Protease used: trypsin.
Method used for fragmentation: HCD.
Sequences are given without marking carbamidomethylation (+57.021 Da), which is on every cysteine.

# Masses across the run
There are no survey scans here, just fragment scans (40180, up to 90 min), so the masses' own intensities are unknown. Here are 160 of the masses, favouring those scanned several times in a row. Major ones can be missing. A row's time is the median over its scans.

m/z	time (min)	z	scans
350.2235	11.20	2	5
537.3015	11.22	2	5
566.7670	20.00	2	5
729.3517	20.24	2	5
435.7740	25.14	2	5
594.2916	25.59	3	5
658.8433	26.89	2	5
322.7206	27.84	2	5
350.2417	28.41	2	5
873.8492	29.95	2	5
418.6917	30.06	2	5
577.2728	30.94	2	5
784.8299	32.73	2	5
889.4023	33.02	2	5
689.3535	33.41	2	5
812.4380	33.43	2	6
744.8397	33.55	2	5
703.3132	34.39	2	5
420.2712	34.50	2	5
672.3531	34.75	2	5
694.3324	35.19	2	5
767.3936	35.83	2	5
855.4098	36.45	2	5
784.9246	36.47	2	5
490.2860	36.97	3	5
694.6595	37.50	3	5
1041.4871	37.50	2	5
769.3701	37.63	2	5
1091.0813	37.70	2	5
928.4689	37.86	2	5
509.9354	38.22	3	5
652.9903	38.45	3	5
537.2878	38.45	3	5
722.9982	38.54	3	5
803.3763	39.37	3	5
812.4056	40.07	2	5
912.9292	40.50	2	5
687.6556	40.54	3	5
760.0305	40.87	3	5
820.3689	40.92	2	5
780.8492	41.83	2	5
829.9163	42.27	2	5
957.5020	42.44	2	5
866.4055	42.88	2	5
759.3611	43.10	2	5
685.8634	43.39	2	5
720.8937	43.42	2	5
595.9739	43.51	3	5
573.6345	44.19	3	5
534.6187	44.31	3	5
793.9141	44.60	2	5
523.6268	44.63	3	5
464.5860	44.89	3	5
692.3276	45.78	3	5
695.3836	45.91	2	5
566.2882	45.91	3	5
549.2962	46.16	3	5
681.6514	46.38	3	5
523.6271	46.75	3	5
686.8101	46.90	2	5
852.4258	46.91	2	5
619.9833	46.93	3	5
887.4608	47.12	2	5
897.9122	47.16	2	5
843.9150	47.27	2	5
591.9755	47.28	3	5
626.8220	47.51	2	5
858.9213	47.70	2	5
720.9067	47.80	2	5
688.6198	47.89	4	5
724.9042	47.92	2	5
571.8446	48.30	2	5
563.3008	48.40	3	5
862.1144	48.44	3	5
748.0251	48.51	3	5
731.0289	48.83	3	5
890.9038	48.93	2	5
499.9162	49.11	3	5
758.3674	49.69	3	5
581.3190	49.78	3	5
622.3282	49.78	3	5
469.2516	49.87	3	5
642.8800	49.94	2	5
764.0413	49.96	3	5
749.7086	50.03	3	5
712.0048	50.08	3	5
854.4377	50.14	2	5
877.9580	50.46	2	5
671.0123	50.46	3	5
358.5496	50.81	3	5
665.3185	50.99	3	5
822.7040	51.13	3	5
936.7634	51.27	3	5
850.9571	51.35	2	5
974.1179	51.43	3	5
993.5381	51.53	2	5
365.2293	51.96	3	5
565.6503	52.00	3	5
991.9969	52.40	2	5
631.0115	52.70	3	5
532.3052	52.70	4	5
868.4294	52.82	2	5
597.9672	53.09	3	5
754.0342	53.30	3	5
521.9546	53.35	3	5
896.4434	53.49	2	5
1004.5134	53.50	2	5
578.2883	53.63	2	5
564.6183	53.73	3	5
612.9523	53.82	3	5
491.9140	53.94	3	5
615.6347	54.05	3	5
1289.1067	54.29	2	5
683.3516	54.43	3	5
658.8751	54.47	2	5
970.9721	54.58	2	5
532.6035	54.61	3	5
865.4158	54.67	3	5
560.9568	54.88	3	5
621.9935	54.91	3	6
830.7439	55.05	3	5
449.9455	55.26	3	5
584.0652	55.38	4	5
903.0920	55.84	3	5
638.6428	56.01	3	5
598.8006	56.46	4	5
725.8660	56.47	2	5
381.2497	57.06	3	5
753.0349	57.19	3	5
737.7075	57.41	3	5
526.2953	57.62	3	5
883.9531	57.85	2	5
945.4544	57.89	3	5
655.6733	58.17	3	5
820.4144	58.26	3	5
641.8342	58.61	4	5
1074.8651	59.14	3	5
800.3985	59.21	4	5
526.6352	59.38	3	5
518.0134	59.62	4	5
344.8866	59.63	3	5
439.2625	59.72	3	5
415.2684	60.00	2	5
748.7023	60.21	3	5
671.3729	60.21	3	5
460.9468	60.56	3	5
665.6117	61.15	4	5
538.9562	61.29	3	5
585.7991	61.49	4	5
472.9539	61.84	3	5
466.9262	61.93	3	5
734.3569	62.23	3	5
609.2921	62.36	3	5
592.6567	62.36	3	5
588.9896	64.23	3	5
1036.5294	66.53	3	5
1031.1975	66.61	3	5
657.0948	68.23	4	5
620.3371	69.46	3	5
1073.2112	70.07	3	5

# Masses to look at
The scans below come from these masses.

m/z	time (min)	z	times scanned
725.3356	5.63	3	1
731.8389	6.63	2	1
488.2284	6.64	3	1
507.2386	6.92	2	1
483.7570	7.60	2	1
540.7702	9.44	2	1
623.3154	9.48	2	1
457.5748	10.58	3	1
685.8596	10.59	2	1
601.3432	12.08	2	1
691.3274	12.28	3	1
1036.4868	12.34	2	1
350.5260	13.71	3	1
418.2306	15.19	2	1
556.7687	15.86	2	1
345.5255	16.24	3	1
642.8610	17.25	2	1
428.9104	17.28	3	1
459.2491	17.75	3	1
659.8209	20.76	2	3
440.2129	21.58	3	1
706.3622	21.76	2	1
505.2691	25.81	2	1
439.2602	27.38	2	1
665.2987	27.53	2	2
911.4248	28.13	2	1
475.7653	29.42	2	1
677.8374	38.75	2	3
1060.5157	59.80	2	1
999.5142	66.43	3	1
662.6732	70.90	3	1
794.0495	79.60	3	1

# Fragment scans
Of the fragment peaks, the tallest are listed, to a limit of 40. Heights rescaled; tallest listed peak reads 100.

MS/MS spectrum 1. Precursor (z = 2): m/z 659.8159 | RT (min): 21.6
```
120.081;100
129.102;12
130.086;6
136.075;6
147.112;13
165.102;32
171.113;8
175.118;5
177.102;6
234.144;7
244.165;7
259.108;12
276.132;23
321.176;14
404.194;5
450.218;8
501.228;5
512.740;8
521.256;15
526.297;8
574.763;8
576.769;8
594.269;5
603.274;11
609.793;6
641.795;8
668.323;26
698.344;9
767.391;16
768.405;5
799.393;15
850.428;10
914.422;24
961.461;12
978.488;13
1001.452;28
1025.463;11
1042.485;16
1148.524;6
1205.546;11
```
Peak assignments: [(147.112, "y1+"), (526.297, "y4+"), (698.344, "y6+"), (799.393, "y7+"), (914.422, "y8+"), (1001.452, "y9+"), (501.228, "y9++"), (1148.524, "y10+"), (574.763, "y10++"), (1205.546, "y11+"), (603.274, "y11++"), (171.113, "b2+"), (129.102, "y1-H2O+"), (130.086, "y1-NH3+"), (594.269, "y11-H2O++"), (1025.463, "b10-H2O+"), (120.081, "imm(F)")]
Possible sequences:
* LGFSDTGDHLEK, 99%

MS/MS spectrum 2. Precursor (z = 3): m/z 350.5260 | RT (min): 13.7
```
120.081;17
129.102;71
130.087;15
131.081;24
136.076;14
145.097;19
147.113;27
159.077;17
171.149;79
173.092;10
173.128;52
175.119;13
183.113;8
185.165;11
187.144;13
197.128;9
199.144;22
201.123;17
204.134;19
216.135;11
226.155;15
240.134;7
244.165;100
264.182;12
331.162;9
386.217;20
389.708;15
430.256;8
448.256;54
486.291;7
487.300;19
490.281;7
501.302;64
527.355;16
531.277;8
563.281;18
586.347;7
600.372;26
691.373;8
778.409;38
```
Peak assignments: [(147.113, "y1+"), (204.134, "y2+"), (448.256, "y4+"), (563.281, "y5+"), (691.373, "y6+"), (778.409, "y7+"), (389.708, "y7++"), (159.077, "b2+"), (129.102, "y1-H2O+"), (130.087, "y1-NH3+"), (131.081, "a2+"), (244.165, "a3+"), (331.162, "SKD internal"), (120.081, "imm(F)")]
Possible sequences:
* ASISKDPFGK, 99%

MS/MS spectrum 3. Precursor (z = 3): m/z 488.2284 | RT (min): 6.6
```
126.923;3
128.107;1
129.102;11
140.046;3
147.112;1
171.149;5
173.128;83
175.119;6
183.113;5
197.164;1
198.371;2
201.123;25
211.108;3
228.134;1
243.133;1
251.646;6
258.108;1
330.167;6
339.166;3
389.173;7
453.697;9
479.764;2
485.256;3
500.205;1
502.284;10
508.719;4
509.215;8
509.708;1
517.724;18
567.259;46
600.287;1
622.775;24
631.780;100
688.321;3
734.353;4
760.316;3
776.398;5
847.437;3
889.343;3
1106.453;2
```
Peak assignments: [(175.119, "y1+"), (502.284, "y4+"), (251.646, "y4++"), (389.173, "y6++"), (453.697, "y7++"), (517.724, "y8++"), (567.259, "y9++"), (631.780, "y10++"), (688.321, "y11++"), (201.123, "b2+"), (330.167, "b3+"), (485.256, "y4-NH3+"), (243.133, "y4-NH3++"), (600.287, "y5-NH3+"), (760.316, "y6-NH3+"), (508.719, "y8-H2O++"), (509.215, "y8-NH3++"), (622.775, "y10-H2O++"), (183.113, "b2-H2O+"), (173.128, "a2+"), (228.134, "VQ internal"), (258.108, "QE internal")]
Possible sequences:
* SLEVQECDGNRR, 99%

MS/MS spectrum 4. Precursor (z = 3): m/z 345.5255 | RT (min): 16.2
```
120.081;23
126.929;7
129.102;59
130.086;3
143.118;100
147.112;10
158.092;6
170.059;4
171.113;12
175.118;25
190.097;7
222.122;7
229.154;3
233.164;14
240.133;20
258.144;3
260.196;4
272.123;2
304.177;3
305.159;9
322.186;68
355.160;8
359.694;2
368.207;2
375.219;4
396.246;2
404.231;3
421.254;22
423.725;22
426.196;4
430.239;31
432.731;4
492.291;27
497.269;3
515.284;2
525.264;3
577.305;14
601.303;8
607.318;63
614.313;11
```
Peak assignments: [(175.118, "y1+"), (322.186, "y2+"), (421.254, "y3+"), (492.291, "y4+"), (607.318, "y5+"), (368.207, "y6++"), (432.731, "y7++"), (171.113, "b2+"), (614.313, "b6+"), (158.092, "y1-NH3+"), (304.177, "y2-H2O+"), (305.159, "y2-NH3+"), (404.231, "y3-NH3+"), (359.694, "y6-NH3++"), (423.725, "y7-H2O++"), (525.264, "b5-H2O+"), (143.118, "a2+"), (240.133, "EK-H2O internal"), (258.144, "EK internal"), (120.081, "imm(F)")]
Possible sequences:
* GIEKDAVFR, 99%

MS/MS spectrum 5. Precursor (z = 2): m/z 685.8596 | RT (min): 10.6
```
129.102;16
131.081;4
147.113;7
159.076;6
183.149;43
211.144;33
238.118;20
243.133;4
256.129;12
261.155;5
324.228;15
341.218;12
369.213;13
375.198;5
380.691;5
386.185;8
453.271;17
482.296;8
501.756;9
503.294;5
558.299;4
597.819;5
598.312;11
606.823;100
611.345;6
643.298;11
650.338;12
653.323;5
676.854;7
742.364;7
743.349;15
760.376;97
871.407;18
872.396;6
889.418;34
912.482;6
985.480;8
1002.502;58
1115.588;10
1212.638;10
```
Peak assignments: [(147.113, "y1+"), (261.155, "y2+"), (375.198, "y3+"), (503.294, "y4+"), (760.376, "y6+"), (380.691, "y6++"), (889.418, "y7+"), (1002.502, "y8+"), (501.756, "y8++"), (1115.588, "y9+"), (558.299, "y9++"), (1212.638, "y10+"), (606.823, "y10++"), (650.338, "y11++"), (159.076, "b2+"), (256.129, "b3+"), (369.213, "b4+"), (482.296, "b5+"), (611.345, "b6+"), (129.102, "y1-H2O+"), (743.349, "y6-NH3+"), (871.407, "y7-H2O+"), (872.396, "y7-NH3+"), (985.480, "y8-NH3+"), (597.819, "y10-H2O++"), (598.312, "y10-NH3++"), (238.118, "b3-H2O+"), (131.081, "a2+"), (341.218, "a4+"), (676.854, "precursor-H2O++"), (183.149, "PI-CO internal"), (211.144, "PI internal"), (243.133, "LE internal"), (324.228, "PIL internal"), (386.185, "PCK internal"), (453.271, "PILE internal")]
Possible sequences:
* ASPILEPCKNNK, 99%

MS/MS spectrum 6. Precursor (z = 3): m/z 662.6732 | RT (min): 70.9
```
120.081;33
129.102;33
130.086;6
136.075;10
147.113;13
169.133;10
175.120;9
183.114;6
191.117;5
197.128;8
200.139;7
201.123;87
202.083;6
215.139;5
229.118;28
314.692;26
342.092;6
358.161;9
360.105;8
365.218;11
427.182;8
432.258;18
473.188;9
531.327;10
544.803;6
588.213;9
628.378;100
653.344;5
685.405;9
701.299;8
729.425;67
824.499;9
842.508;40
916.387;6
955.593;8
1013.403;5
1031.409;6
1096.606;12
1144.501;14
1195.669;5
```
Peak assignments: [(175.120, "y1+"), (432.258, "y4+"), (531.327, "y5+"), (628.378, "y6+"), (314.692, "y6++"), (729.425, "y7+"), (365.218, "y7++"), (842.508, "y8+"), (955.593, "y9+"), (229.118, "b2+"), (358.161, "b3+"), (473.188, "b4+"), (588.213, "b5+"), (701.299, "b6+"), (1031.409, "b9+"), (1144.501, "b10+"), (824.499, "y8-H2O+"), (1013.403, "b9-H2O+"), (201.123, "a2+"), (169.133, "PV-CO internal"), (197.128, "PV internal"), (202.083, "SN internal"), (215.139, "LT internal"), (342.092, "EDD-H2O internal"), (360.105, "EDD internal")]
Possible sequences:
* DIEDDIESNLLTPVGVTR, 99%

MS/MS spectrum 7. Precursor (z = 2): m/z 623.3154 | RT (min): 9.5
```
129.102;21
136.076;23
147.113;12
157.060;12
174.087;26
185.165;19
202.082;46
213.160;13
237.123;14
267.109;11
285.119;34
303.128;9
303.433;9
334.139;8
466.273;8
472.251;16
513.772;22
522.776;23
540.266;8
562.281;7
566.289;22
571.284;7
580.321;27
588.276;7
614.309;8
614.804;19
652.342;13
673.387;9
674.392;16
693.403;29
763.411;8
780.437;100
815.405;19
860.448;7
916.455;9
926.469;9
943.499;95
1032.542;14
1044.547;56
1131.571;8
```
Peak assignments: [(147.113, "y1+"), (466.273, "y3+"), (580.321, "y4+"), (693.403, "y5+"), (780.437, "y6+"), (943.499, "y7+"), (472.251, "y7++"), (1044.547, "y8+"), (522.776, "y8++"), (1131.571, "y9+"), (566.289, "y9++"), (202.082, "b2+"), (303.128, "b3+"), (129.102, "y1-H2O+"), (763.411, "y6-NH3+"), (926.469, "y7-NH3+"), (513.772, "y8-H2O++"), (285.119, "b3-H2O+"), (174.087, "a2+"), (614.309, "precursor-H2O++"), (614.804, "precursor-NH3++"), (136.076, "imm(Y)")]
Possible sequences:
* NSTYSLNYRK, 99%

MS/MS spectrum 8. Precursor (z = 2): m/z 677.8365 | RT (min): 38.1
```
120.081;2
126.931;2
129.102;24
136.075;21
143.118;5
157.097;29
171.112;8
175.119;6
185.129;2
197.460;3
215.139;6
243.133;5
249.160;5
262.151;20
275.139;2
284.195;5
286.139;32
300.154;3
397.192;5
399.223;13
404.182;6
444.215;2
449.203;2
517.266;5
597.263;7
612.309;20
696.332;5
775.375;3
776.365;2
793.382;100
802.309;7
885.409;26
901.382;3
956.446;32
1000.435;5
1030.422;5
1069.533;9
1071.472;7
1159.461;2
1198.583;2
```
Peak assignments: [(175.119, "y1+"), (262.151, "y2+"), (597.263, "y5+"), (696.332, "y6+"), (793.382, "y7+"), (397.192, "y7++"), (956.446, "y8+"), (1069.533, "y9+"), (1198.583, "y10+"), (157.097, "b2+"), (286.139, "b3+"), (399.223, "b4+"), (775.375, "y7-H2O+"), (129.102, "a2+"), (215.139, "EL-CO internal"), (243.133, "EL internal"), (136.075, "imm(Y)")]
Possible sequences:
* GVELYPVGYDSR, 99%

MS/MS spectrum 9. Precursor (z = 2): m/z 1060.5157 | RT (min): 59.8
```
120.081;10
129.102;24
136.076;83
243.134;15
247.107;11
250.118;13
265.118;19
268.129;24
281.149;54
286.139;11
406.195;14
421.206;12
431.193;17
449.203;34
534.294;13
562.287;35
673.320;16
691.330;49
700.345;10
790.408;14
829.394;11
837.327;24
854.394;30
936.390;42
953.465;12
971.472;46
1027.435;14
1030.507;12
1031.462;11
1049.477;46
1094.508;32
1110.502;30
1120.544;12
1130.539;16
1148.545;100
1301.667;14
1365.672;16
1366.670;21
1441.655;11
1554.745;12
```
Peak assignments: [(281.149, "y2+"), (971.472, "y8+"), (700.345, "b6+"), (829.394, "b7+"), (1049.477, "b9+"), (1148.545, "b10+"), (953.465, "y8-H2O+"), (1031.462, "b9-H2O+"), (1130.539, "b10-H2O+"), (1120.544, "a10+"), (268.129, "PST-H2O internal"), (286.139, "PST internal"), (406.195, "YIE internal"), (449.203, "EGYV internal"), (562.287, "PSTYI internal"), (691.330, "PSTYIE internal"), (136.076, "imm(Y)")]
Possible sequences:
* VLKDDEEGYVPSTYIEYV at M+1, 90%

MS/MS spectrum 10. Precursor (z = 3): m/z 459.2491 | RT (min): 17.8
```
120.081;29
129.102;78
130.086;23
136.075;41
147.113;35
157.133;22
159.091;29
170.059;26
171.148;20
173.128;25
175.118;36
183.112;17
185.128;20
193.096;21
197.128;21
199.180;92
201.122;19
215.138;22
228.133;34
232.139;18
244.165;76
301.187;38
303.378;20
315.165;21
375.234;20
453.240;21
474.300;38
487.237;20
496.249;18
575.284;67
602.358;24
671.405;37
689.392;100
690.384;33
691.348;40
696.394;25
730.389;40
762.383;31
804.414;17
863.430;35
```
Peak assignments: [(175.118, "y1+"), (762.383, "y6+"), (863.430, "y7+"), (496.249, "y8++"), (575.284, "y10++"), (199.180, "a2+"), (453.240, "precursor-H2O+++"), (159.091, "imm(W)")]
Possible sequences:
* LISAQTGTKWDR, 90%

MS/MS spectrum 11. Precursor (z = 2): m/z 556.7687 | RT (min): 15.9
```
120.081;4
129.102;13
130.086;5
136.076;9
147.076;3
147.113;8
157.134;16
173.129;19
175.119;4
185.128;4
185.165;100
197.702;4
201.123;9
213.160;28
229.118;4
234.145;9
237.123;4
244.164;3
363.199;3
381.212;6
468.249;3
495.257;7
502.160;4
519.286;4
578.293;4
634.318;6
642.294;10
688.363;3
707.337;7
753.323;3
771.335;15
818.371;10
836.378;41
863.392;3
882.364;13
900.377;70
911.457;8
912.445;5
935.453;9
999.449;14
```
Peak assignments: [(147.113, "y1+"), (234.145, "y2+"), (381.212, "y3+"), (495.257, "y4+"), (642.294, "y5+"), (771.335, "y6+"), (900.377, "y7+"), (999.449, "y8+"), (213.160, "b2+"), (129.102, "y1-H2O+"), (130.086, "y1-NH3+"), (363.199, "y3-H2O+"), (578.293, "y5-CH4SO+"), (707.337, "y6-CH4SO+"), (753.323, "y6-H2O+"), (836.378, "y7-CH4SO+"), (882.364, "y7-H2O+"), (935.453, "y8-CH4SO+"), (185.165, "a2+"), (201.123, "VE-CO internal"), (229.118, "VE internal"), (120.081, "imm(F)")]
Possible sequences:
* LVEEM(+15.99)NFSK, 99%

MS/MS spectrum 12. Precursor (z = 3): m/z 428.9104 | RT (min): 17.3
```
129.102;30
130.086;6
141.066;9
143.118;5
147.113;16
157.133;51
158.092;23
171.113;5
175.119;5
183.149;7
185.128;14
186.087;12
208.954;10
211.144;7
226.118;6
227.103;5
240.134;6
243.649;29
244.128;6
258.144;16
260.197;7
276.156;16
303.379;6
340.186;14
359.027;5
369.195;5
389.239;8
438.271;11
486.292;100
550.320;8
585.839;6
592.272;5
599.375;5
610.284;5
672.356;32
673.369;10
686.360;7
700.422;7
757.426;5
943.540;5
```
Peak assignments: [(147.113, "y1+"), (276.156, "y2+"), (389.239, "y3+"), (486.292, "y4+"), (243.649, "y4++"), (599.375, "y5+"), (700.422, "y6+"), (943.540, "y8+"), (550.320, "y10++"), (585.839, "y11++"), (186.087, "b2+"), (129.102, "y1-H2O+"), (130.086, "y1-NH3+"), (258.144, "y2-H2O+"), (158.092, "a2+"), (183.149, "IP-CO internal"), (211.144, "IP internal"), (244.128, "DK internal"), (340.186, "PIE internal")]
Possible sequences:
* NAGVDKTIPIEK, 99%

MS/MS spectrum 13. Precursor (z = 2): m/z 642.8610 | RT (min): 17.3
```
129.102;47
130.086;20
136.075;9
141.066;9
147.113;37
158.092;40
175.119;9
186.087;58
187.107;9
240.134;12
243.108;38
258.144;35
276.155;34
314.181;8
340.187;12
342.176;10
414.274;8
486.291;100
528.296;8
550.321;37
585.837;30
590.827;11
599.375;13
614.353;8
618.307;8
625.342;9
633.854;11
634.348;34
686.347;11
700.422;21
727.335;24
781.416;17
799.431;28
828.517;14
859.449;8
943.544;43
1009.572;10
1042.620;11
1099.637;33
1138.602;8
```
Same neutral mass as scan 12, in a different charge state and at about the same time. The peaks in common include that scan's y1+, y2+, y4+, y5+, y6+, y8+, y10++ and y11++.
Peak assignments: [(147.113, "y1+"), (276.155, "y2+"), (486.291, "y4+"), (599.375, "y5+"), (700.422, "y6+"), (828.517, "y7+"), (943.544, "y8+"), (1042.620, "y9+"), (1099.637, "y10+"), (550.321, "y10++"), (585.837, "y11++"), (186.087, "b2+"), (243.108, "b3+"), (342.176, "b4+"), (686.347, "b7+"), (799.431, "b8+"), (1009.572, "b10+"), (1138.602, "b11+"), (129.102, "y1-H2O+"), (130.086, "y1-NH3+"), (258.144, "y2-H2O+"), (781.416, "b8-H2O+"), (158.092, "a2+"), (314.181, "a4+"), (633.854, "precursor-H2O++"), (634.348, "precursor-NH3++"), (340.187, "PIE internal")]
Possible sequences:
* NAGVDKTIPIEK, 99%

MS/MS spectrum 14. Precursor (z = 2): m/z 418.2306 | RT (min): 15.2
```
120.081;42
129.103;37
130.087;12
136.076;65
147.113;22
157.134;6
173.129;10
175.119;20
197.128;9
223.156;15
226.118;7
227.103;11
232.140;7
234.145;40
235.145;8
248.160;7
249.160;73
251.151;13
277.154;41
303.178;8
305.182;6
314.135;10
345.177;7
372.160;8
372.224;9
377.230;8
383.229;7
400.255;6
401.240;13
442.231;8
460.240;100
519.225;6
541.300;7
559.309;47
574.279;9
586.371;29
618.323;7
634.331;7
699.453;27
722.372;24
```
Peak assignments: [(147.113, "y1+"), (234.145, "y2+"), (460.240, "y4+"), (559.309, "y5+"), (722.372, "y6+"), (277.154, "b2+"), (129.103, "y1-H2O+"), (130.087, "y1-NH3+"), (345.177, "y3-H2O+"), (442.231, "y4-H2O+"), (541.300, "y5-H2O+"), (249.160, "a2+"), (197.128, "VP internal"), (227.103, "PE internal"), (314.135, "PES internal"), (136.076, "imm(Y)")]
Possible sequences:
* IYVPESK, 45%
* LYVPESK, 45%
These differ only by I and L, which have the same mass.

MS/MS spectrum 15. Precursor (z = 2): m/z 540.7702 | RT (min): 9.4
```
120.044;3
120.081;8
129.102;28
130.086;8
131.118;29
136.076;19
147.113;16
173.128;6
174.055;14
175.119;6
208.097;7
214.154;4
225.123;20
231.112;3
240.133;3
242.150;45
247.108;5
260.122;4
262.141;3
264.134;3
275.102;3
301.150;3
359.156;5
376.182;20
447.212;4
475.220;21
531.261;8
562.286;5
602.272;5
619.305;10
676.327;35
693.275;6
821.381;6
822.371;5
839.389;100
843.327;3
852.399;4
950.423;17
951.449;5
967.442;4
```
Peak assignments: [(147.113, "y1+"), (262.141, "y2+"), (376.182, "y3+"), (562.286, "y5+"), (619.305, "y6+"), (676.327, "y7+"), (839.389, "y8+"), (967.442, "y9+"), (242.150, "b2+"), (129.102, "y1-H2O+"), (130.086, "y1-NH3+"), (359.156, "y3-NH3+"), (602.272, "y6-NH3+"), (301.150, "y6-H2O++"), (821.381, "y8-H2O+"), (950.423, "y9-NH3+"), (475.220, "y9-H2O++"), (225.123, "b2-NH3+"), (214.154, "a2+"), (136.076, "imm(Y)")]
Possible sequences:
* IQYGGSVNDK, 99%

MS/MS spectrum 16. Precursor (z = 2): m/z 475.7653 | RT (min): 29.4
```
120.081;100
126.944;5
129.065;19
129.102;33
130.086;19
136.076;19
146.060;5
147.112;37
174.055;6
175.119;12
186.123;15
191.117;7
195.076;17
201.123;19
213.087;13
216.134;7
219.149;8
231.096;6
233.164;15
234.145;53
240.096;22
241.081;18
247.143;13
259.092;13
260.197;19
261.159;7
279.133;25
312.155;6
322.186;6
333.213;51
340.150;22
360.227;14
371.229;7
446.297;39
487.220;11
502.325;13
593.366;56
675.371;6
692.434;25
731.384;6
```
Peak assignments: [(147.112, "y1+"), (234.145, "y2+"), (333.213, "y3+"), (446.297, "y4+"), (593.366, "y5+"), (692.434, "y6+"), (259.092, "b2+"), (129.102, "y1-H2O+"), (130.086, "y1-NH3+"), (216.134, "y2-H2O+"), (241.081, "b2-H2O+"), (340.150, "b3-H2O+"), (487.220, "b4-H2O+"), (231.096, "a2+"), (219.149, "VF-CO internal"), (233.164, "FI-CO internal"), (247.143, "VF internal"), (261.159, "FI internal"), (360.227, "VFI internal"), (120.081, "imm(F)")]
Possible sequences:
* EEVFIVSK, 98%

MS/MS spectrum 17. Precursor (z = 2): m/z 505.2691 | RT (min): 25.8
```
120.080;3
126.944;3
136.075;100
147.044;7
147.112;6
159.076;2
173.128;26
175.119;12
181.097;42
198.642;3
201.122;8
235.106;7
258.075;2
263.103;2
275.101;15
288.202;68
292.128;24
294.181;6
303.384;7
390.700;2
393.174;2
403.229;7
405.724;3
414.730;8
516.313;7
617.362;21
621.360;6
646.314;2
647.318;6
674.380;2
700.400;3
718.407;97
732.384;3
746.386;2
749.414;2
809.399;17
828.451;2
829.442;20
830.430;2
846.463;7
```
Peak assignments: [(175.119, "y1+"), (288.202, "y2+"), (403.229, "y3+"), (516.313, "y4+"), (617.362, "y5+"), (718.407, "y6+"), (846.463, "y7+"), (292.128, "b2+"), (393.174, "b3+"), (700.400, "y6-H2O+"), (828.451, "y7-H2O+"), (829.442, "y7-NH3+"), (414.730, "y7-H2O++"), (275.101, "b2-NH3+"), (136.075, "imm(Y)")]
Possible sequences:
* YQTTLDLR, 99%

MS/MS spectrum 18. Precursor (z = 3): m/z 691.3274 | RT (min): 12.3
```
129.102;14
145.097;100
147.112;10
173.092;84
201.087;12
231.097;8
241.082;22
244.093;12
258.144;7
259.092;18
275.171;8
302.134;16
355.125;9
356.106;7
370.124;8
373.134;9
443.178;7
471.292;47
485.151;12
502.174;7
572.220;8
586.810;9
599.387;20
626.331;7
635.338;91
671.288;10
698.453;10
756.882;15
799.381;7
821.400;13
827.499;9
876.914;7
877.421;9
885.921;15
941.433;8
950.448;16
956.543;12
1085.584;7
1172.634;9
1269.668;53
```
Peak assignments: [(147.112, "y1+"), (275.171, "y2+"), (471.292, "y4+"), (599.387, "y5+"), (698.453, "y6+"), (827.499, "y7+"), (956.543, "y8+"), (1085.584, "y9+"), (586.810, "y10++"), (1269.668, "y11+"), (635.338, "y11++"), (756.882, "y13++"), (821.400, "y14++"), (885.921, "y15++"), (950.448, "y16++"), (173.092, "b2+"), (302.134, "b3+"), (129.102, "y1-H2O+"), (258.144, "y2-NH3+"), (626.331, "y11-H2O++"), (876.914, "y15-H2O++"), (941.433, "y16-H2O++"), (145.097, "a2+"), (201.087, "AE internal"), (231.097, "EE-CO internal"), (241.082, "EE-H2O internal"), (244.093, "DQ internal"), (259.092, "EE internal"), (355.125, "EDQ-H2O internal"), (373.134, "EDQ internal"), (443.178, "PSEE internal"), (502.174, "EEDQ internal"), (572.220, "PSEEE internal"), (671.288, "PSEEEV internal"), (877.421, "y15-H2O++ iso1")]
Possible sequences:
* TAEEEDQPSEEEVKPVQK, 99%

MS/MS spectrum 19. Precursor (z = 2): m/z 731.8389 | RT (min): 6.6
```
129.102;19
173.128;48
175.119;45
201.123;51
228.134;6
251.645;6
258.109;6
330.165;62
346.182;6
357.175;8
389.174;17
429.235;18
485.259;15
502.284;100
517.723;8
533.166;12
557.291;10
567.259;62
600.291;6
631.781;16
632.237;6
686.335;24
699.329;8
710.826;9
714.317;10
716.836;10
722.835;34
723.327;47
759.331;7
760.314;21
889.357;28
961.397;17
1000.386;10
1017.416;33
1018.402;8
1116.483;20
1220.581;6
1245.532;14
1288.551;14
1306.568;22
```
Same neutral mass as scan 3, in a different charge state and at about the same time. Recurring here: scan 3's b2+, b3+, y1+, y4+, y6++, y8++, y9++ and y10++.
Peak assignments: [(175.119, "y1+"), (502.284, "y4+"), (389.174, "y6++"), (517.723, "y8++"), (567.259, "y9++"), (631.781, "y10++"), (201.123, "b2+"), (330.165, "b3+"), (429.235, "b4+"), (557.291, "b5+"), (686.335, "b6+"), (961.397, "b8+"), (1288.551, "b11+"), (485.259, "y4-NH3+"), (759.331, "y6-H2O+"), (760.314, "y6-NH3+"), (889.357, "y7-NH3+"), (1017.416, "y8-NH3+"), (1116.483, "y9-NH3+"), (1245.532, "y10-NH3+"), (173.128, "a2+"), (722.835, "precursor-H2O++"), (723.327, "precursor-NH3++"), (228.134, "VQ internal"), (258.109, "QE internal"), (357.175, "EVQ internal"), (533.166, "QECD internal")]
Possible sequences:
* SLEVQECDGNRR, 99%

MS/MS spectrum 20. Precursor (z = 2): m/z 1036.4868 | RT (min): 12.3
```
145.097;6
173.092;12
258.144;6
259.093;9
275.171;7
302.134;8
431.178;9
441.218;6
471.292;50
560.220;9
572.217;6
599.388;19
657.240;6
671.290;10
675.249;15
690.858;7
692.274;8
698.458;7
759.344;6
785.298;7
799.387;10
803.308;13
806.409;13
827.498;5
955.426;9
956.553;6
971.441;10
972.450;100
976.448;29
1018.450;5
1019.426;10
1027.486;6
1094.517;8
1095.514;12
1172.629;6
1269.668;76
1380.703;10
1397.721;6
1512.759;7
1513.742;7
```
The same neutral mass as scan 18, at another charge and at about the same time. Recurring here: scan 18's b3+, y2+, y4+, y5+, y6+, y7+, y8+ and y11+.
Peak assignments: [(275.171, "y2+"), (471.292, "y4+"), (599.388, "y5+"), (698.458, "y6+"), (827.498, "y7+"), (956.553, "y8+"), (1172.629, "y10+"), (1269.668, "y11+"), (1397.721, "y12+"), (1512.759, "y13+"), (173.092, "b2+"), (302.134, "b3+"), (431.178, "b4+"), (560.220, "b5+"), (675.249, "b6+"), (803.308, "b7+"), (258.144, "y2-NH3+"), (1380.703, "y12-NH3+"), (690.858, "y12-NH3++"), (657.240, "b6-H2O+"), (785.298, "b7-H2O+"), (145.097, "a2+"), (1027.486, "precursor-H2O++"), (259.093, "EE internal"), (572.217, "PSEEE internal"), (671.290, "PSEEEV internal")]
Possible sequences:
* TAEEEDQPSEEEVKPVQK, 99%

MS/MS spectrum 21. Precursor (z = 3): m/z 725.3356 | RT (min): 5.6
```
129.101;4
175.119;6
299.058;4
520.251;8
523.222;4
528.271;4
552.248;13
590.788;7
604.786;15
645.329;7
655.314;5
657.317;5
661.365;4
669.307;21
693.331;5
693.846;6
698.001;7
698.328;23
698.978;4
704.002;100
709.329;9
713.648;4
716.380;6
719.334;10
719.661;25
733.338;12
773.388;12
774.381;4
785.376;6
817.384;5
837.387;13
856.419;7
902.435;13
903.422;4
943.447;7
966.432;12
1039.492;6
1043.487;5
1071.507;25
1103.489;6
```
Peak assignments: [(175.119, "y1+"), (709.329, "y6+"), (837.387, "y7+"), (966.432, "y8+"), (1103.489, "y9+"), (552.248, "y9++"), (657.317, "b5+"), (785.376, "b6+"), (856.419, "b7+"), (943.447, "b8+"), (1071.507, "b9+"), (604.786, "b10++"), (669.307, "b11++"), (733.338, "b12++"), (645.329, "y6-CH4SO+"), (773.388, "y7-CH4SO+"), (902.435, "y8-CH4SO+"), (1039.492, "y9-CH4SO+"), (520.251, "y9-CH4SO++"), (817.384, "b14-H2O++"), (704.002, "precursor-CH4SO+++"), (719.334, "precursor-H2O+++"), (719.661, "precursor-NH3+++"), (523.222, "QHEQ internal")]
Possible sequences:
* RELEEQASQHEQSVNSM(+15.99)R, 99%

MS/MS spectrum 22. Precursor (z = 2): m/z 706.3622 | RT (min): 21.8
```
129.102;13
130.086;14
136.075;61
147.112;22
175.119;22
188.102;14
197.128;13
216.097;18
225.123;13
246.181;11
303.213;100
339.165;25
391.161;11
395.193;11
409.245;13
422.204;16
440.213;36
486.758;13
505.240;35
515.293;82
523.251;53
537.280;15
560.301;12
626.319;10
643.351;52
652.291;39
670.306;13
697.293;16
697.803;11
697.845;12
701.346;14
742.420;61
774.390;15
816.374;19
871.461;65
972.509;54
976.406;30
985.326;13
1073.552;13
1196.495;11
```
Peak assignments: none
Possible sequences: no peptide assigned
Several fragments fit a peptide of similar m/z: QSGYCDYEYVK (2+), giving y1+ 147.112, b2+ 216.097, y2+ 246.181, y3+ 409.245, y5+ 701.346, y6+ 816.374, y7+ 976.406, y9+ 1196.495

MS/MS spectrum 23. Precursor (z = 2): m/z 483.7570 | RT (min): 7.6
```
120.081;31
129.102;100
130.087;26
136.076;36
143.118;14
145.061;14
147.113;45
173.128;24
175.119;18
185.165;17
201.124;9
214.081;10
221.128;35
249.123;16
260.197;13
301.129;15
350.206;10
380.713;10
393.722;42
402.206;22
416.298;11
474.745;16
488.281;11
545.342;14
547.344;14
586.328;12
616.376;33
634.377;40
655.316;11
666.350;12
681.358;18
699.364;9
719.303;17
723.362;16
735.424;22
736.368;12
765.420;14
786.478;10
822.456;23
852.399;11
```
Peak assignments: [(147.113, "y1+"), (260.197, "y2+"), (547.344, "y5+"), (634.377, "y6+"), (735.424, "y7+"), (822.456, "y8+"), (145.061, "b2+"), (129.102, "y1-H2O+"), (130.087, "y1-NH3+"), (214.081, "b3-H2O+")]
Possible sequences:
* GSSTSTSVLK, 95%

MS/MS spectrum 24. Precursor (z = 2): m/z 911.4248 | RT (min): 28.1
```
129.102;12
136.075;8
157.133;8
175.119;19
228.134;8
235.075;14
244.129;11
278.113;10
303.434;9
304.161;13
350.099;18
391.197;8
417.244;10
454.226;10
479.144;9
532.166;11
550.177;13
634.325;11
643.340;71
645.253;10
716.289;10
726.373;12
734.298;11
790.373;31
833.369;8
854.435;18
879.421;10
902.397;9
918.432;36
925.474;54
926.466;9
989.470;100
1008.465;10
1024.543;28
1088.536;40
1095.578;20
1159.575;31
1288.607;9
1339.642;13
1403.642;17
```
Peak assignments: [(175.119, "y1+"), (304.161, "y2+"), (417.244, "y3+"), (643.340, "y5+"), (790.373, "y6+"), (918.432, "y7+"), (989.470, "y8+"), (726.373, "y6-CH4SO+"), (854.435, "y7-CH4SO+"), (925.474, "y8-CH4SO+"), (157.133, "a2+")]
Possible sequences:
* ALSMDEAIAQM(+15.99)PEIER at M+2, 60%

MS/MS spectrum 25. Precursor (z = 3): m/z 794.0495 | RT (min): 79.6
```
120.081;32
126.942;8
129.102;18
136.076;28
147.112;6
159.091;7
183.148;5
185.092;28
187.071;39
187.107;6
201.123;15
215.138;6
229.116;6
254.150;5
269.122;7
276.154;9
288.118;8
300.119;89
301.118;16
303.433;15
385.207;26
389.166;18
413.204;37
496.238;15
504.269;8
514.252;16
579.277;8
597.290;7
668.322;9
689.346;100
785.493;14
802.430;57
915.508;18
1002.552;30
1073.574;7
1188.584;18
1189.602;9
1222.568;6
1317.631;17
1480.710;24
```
Peak assignments: [(147.112, "y1+"), (276.154, "y2+"), (504.269, "y4+"), (689.346, "y6+"), (802.430, "y7+"), (915.508, "y8+"), (1002.552, "y9+"), (1073.574, "y10+"), (1317.631, "y12+"), (1480.710, "y13+"), (185.092, "b2+"), (300.119, "b3+"), (413.204, "b4+"), (514.252, "b5+"), (129.102, "y1-H2O+"), (496.238, "b5-H2O+"), (597.290, "b6-H2O+"), (668.322, "b7-H2O+"), (385.207, "a4+"), (187.071, "AD internal"), (201.123, "SL internal"), (215.138, "IT internal"), (229.116, "DI internal"), (288.118, "TAD internal"), (389.166, "TTAD internal"), (136.076, "imm(Y)")]
Possible sequences:
* (+42.01)-AADITTADVYEDASLIGQDIEK, 99%

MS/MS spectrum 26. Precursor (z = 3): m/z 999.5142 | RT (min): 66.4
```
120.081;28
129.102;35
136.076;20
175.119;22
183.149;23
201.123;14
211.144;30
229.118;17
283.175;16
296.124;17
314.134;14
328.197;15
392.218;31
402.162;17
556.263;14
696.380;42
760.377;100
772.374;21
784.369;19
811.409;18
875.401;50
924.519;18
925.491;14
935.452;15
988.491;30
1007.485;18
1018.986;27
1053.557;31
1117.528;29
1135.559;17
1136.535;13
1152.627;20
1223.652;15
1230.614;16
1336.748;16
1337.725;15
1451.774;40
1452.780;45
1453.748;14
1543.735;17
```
Peak assignments: [(175.119, "y1+"), (760.377, "y7+"), (875.401, "y8+"), (988.491, "y9+"), (1117.528, "y10+"), (1230.614, "y11+"), (1543.735, "y14+"), (772.374, "y14++"), (328.197, "b4+"), (924.519, "b10+"), (1053.557, "b11+"), (1152.627, "b12+"), (1223.652, "b13+"), (1336.748, "b14+"), (1451.774, "b15+"), (696.380, "y7-CH4SO+"), (811.409, "y8-CH4SO+"), (120.081, "b3-H2O++"), (183.149, "PL-CO internal"), (201.123, "VE-CO internal"), (211.144, "PL internal"), (229.118, "VE internal"), (296.124, "PSE-H2O internal"), (314.134, "PSE internal"), (556.263, "PSELE internal"), (1452.780, "b15+ iso1")]
Possible sequences:
* KAGAPLTEGVEVALDPSELELDPAAM(+15.99)QAR at M+2, 90%

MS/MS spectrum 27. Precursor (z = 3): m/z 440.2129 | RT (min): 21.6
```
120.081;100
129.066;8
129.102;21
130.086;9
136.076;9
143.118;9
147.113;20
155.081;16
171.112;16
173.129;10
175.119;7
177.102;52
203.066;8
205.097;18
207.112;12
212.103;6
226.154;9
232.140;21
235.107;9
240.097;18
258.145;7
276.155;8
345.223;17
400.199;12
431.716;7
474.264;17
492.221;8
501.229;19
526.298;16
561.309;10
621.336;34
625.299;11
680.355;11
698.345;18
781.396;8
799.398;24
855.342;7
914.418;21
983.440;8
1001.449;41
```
Same neutral mass as scan 1, at another charge and at about the same time. Recurring here: that scan's b2+, y1+, y4+, y6+, y7+, y8+, y9+ and y9++.
Peak assignments: [(147.113, "y1+"), (276.155, "y2+"), (526.298, "y4+"), (698.345, "y6+"), (799.398, "y7+"), (400.199, "y7++"), (914.418, "y8+"), (1001.449, "y9+"), (501.229, "y9++"), (171.112, "b2+"), (129.102, "y1-H2O+"), (130.086, "y1-NH3+"), (258.145, "y2-H2O+"), (983.440, "y9-H2O+"), (492.221, "y9-H2O++"), (143.118, "a2+"), (177.102, "GF-CO internal"), (203.066, "SD internal"), (205.097, "GF internal"), (207.112, "FS-CO internal"), (235.107, "FS internal"), (120.081, "imm(F)")]
Possible sequences:
* LGFSDTGDHLEK, 99%

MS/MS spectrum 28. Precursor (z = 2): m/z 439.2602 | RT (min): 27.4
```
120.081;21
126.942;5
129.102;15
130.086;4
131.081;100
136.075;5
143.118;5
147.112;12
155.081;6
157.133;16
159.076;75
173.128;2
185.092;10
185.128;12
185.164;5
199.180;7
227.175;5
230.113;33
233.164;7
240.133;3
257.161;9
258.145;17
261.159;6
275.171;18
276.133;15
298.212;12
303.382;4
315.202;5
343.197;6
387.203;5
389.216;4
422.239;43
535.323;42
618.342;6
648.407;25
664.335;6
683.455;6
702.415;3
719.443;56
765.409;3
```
Peak assignments: [(147.112, "y1+"), (275.171, "y2+"), (422.239, "y3+"), (535.323, "y4+"), (648.407, "y5+"), (719.443, "y6+"), (159.076, "b2+"), (230.113, "b3+"), (343.197, "b4+"), (129.102, "y1-H2O+"), (130.086, "y1-NH3+"), (257.161, "y2-H2O+"), (258.145, "y2-NH3+"), (702.415, "y6-NH3+"), (131.081, "a2+"), (315.202, "a4+"), (157.133, "AL-CO internal"), (185.128, "AL internal"), (199.180, "LI-CO internal"), (227.175, "LI internal"), (233.164, "IF-CO internal"), (261.159, "IF internal"), (276.133, "FQ internal"), (298.212, "ALI internal"), (389.216, "IFQ internal"), (120.081, "imm(F)")]
Possible sequences:
* SAALIFQK, 99%

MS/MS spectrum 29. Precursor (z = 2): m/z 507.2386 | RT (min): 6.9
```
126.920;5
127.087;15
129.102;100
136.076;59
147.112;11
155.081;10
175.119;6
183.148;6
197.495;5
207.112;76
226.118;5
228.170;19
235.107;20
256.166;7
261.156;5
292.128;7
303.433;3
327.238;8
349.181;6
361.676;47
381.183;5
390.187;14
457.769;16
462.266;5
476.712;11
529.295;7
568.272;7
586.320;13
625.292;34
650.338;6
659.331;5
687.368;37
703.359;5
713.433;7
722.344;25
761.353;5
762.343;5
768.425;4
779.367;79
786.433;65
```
Peak assignments: [(147.112, "y1+"), (261.156, "y2+"), (568.272, "y5+"), (625.292, "y6+"), (722.344, "y7+"), (361.676, "y7++"), (779.367, "y8+"), (390.187, "y8++"), (235.107, "b2+"), (292.128, "b3+"), (129.102, "y1-H2O+"), (761.353, "y8-H2O+"), (762.343, "y8-NH3+"), (381.183, "y8-H2O++"), (207.112, "a2+"), (127.087, "GP-CO internal"), (155.081, "GP internal"), (136.076, "imm(Y)")]
Possible sequences:
* AYGPGGSYNK, 99%

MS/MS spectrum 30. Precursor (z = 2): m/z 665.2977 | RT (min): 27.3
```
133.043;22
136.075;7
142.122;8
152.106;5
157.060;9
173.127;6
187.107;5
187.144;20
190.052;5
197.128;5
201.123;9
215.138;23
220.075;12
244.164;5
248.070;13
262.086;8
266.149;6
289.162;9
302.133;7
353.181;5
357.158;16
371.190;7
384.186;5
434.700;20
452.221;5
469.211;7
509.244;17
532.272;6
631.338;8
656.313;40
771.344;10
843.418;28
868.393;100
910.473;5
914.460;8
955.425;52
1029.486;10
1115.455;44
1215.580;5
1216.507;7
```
Peak assignments: [(289.162, "y3+"), (452.221, "y4+"), (509.244, "y5+"), (656.313, "y6+"), (771.344, "y7+"), (868.393, "y8+"), (434.700, "y8++"), (955.425, "y9+"), (1115.455, "y10+"), (1216.507, "y11+"), (215.138, "b2+"), (469.211, "y9-H2O++"), (197.128, "b2-H2O+"), (357.158, "b3-H2O+"), (187.144, "a2+"), (220.075, "CS-CO internal"), (248.070, "CS internal"), (262.086, "TC internal"), (133.043, "imm(C(cam))"), (136.075, "imm(Y)")]
Possible sequences:
* LTCSPDFGYGGR, 99%

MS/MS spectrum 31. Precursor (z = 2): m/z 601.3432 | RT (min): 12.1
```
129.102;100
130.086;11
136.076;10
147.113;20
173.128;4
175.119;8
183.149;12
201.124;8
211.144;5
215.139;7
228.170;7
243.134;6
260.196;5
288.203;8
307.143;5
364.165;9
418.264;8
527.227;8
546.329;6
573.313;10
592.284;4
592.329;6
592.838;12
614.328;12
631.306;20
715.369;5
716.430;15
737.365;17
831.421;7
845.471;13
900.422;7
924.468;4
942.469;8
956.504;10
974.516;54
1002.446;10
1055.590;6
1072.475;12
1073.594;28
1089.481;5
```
Peak assignments: [(147.113, "y1+"), (260.196, "y2+"), (418.264, "y4+"), (546.329, "y5+"), (716.430, "y7+"), (845.471, "y8+"), (974.516, "y9+"), (1073.594, "y10+"), (228.170, "b2+"), (129.102, "y1-H2O+"), (130.086, "y1-NH3+"), (956.504, "y9-H2O+"), (211.144, "b2-NH3+"), (924.468, "b9-H2O+"), (592.329, "precursor-H2O++"), (592.838, "precursor-NH3++"), (215.139, "TL internal")]
Possible sequences:
* KVEEGIQGTLK, 99%

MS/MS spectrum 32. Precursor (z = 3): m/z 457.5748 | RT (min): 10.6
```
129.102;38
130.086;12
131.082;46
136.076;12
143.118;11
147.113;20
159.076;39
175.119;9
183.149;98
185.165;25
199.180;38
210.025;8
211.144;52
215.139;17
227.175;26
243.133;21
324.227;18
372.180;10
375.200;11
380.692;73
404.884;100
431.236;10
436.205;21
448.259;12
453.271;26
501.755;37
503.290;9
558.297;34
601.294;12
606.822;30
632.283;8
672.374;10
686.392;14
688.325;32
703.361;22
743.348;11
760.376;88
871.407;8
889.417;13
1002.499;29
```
Same neutral mass as scan 5, in a different charge state and at about the same time. Recurring here: scan 5's y4+, y6+, y6++, y7+, y8+, y8++, y9++ and y10++.
Peak assignments: [(147.113, "y1+"), (131.082, "y2++"), (375.200, "y3+"), (503.290, "y4+"), (760.376, "y6+"), (380.692, "y6++"), (889.417, "y7+"), (1002.499, "y8+"), (501.755, "y8++"), (558.297, "y9++"), (606.822, "y10++"), (404.884, "y10+++"), (159.076, "b2+"), (129.102, "y1-H2O+"), (130.086, "y1-NH3+"), (743.348, "y6-NH3+"), (372.180, "y6-NH3++"), (871.407, "y7-H2O+"), (436.205, "y7-H2O++"), (183.149, "PI-CO internal"), (199.180, "IL-CO internal"), (211.144, "PI internal"), (215.139, "LE-CO internal"), (227.175, "IL internal"), (243.133, "LE internal"), (324.227, "PIL internal"), (453.271, "PILE internal")]
Possible sequences:
* ASPILEPCKNNK, 99%

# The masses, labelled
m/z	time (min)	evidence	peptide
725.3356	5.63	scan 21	RELEEQASQHEQSVNSM(+15.99)R
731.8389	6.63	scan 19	SLEVQECDGNRR
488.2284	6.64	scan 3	SLEVQECDGNRR
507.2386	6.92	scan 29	AYGPGGSYNK
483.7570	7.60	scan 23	GSSTSTSVLK
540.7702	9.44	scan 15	IQYGGSVNDK
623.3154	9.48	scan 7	NSTYSLNYRK
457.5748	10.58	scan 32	ASPILEPCKNNK
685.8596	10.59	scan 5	ASPILEPCKNNK
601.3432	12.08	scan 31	KVEEGIQGTLK
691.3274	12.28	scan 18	TAEEEDQPSEEEVKPVQK
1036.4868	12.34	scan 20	TAEEEDQPSEEEVKPVQK
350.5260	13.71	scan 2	ASISKDPFGK
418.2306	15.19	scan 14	IYVPESK (I or L uncertain)
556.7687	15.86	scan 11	LVEEM(+15.99)NFSK
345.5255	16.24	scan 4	GIEKDAVFR
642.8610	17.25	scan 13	NAGVDKTIPIEK
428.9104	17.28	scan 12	NAGVDKTIPIEK
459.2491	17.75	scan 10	LISAQTGTKWDR
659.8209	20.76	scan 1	LGFSDTGDHLEK
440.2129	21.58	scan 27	LGFSDTGDHLEK
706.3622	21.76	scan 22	no label
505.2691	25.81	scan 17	YQTTLDLR
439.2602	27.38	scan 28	SAALIFQK
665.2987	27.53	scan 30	LTCSPDFGYGGR
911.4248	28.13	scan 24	ALSMDEAIAQM(+15.99)PEIER at M+2 (uncertain)
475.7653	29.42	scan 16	EEVFIVSK
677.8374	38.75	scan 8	GVELYPVGYDSR
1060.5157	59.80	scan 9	VLKDDEEGYVPSTYIEYV at M+1
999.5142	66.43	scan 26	KAGAPLTEGVEVALDPSELELDPAAM(+15.99)QAR at M+2
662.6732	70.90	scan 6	DIEDDIESNLLTPVGVTR
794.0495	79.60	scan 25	(+42.01)-AADITTADVYEDASLIGQDIEK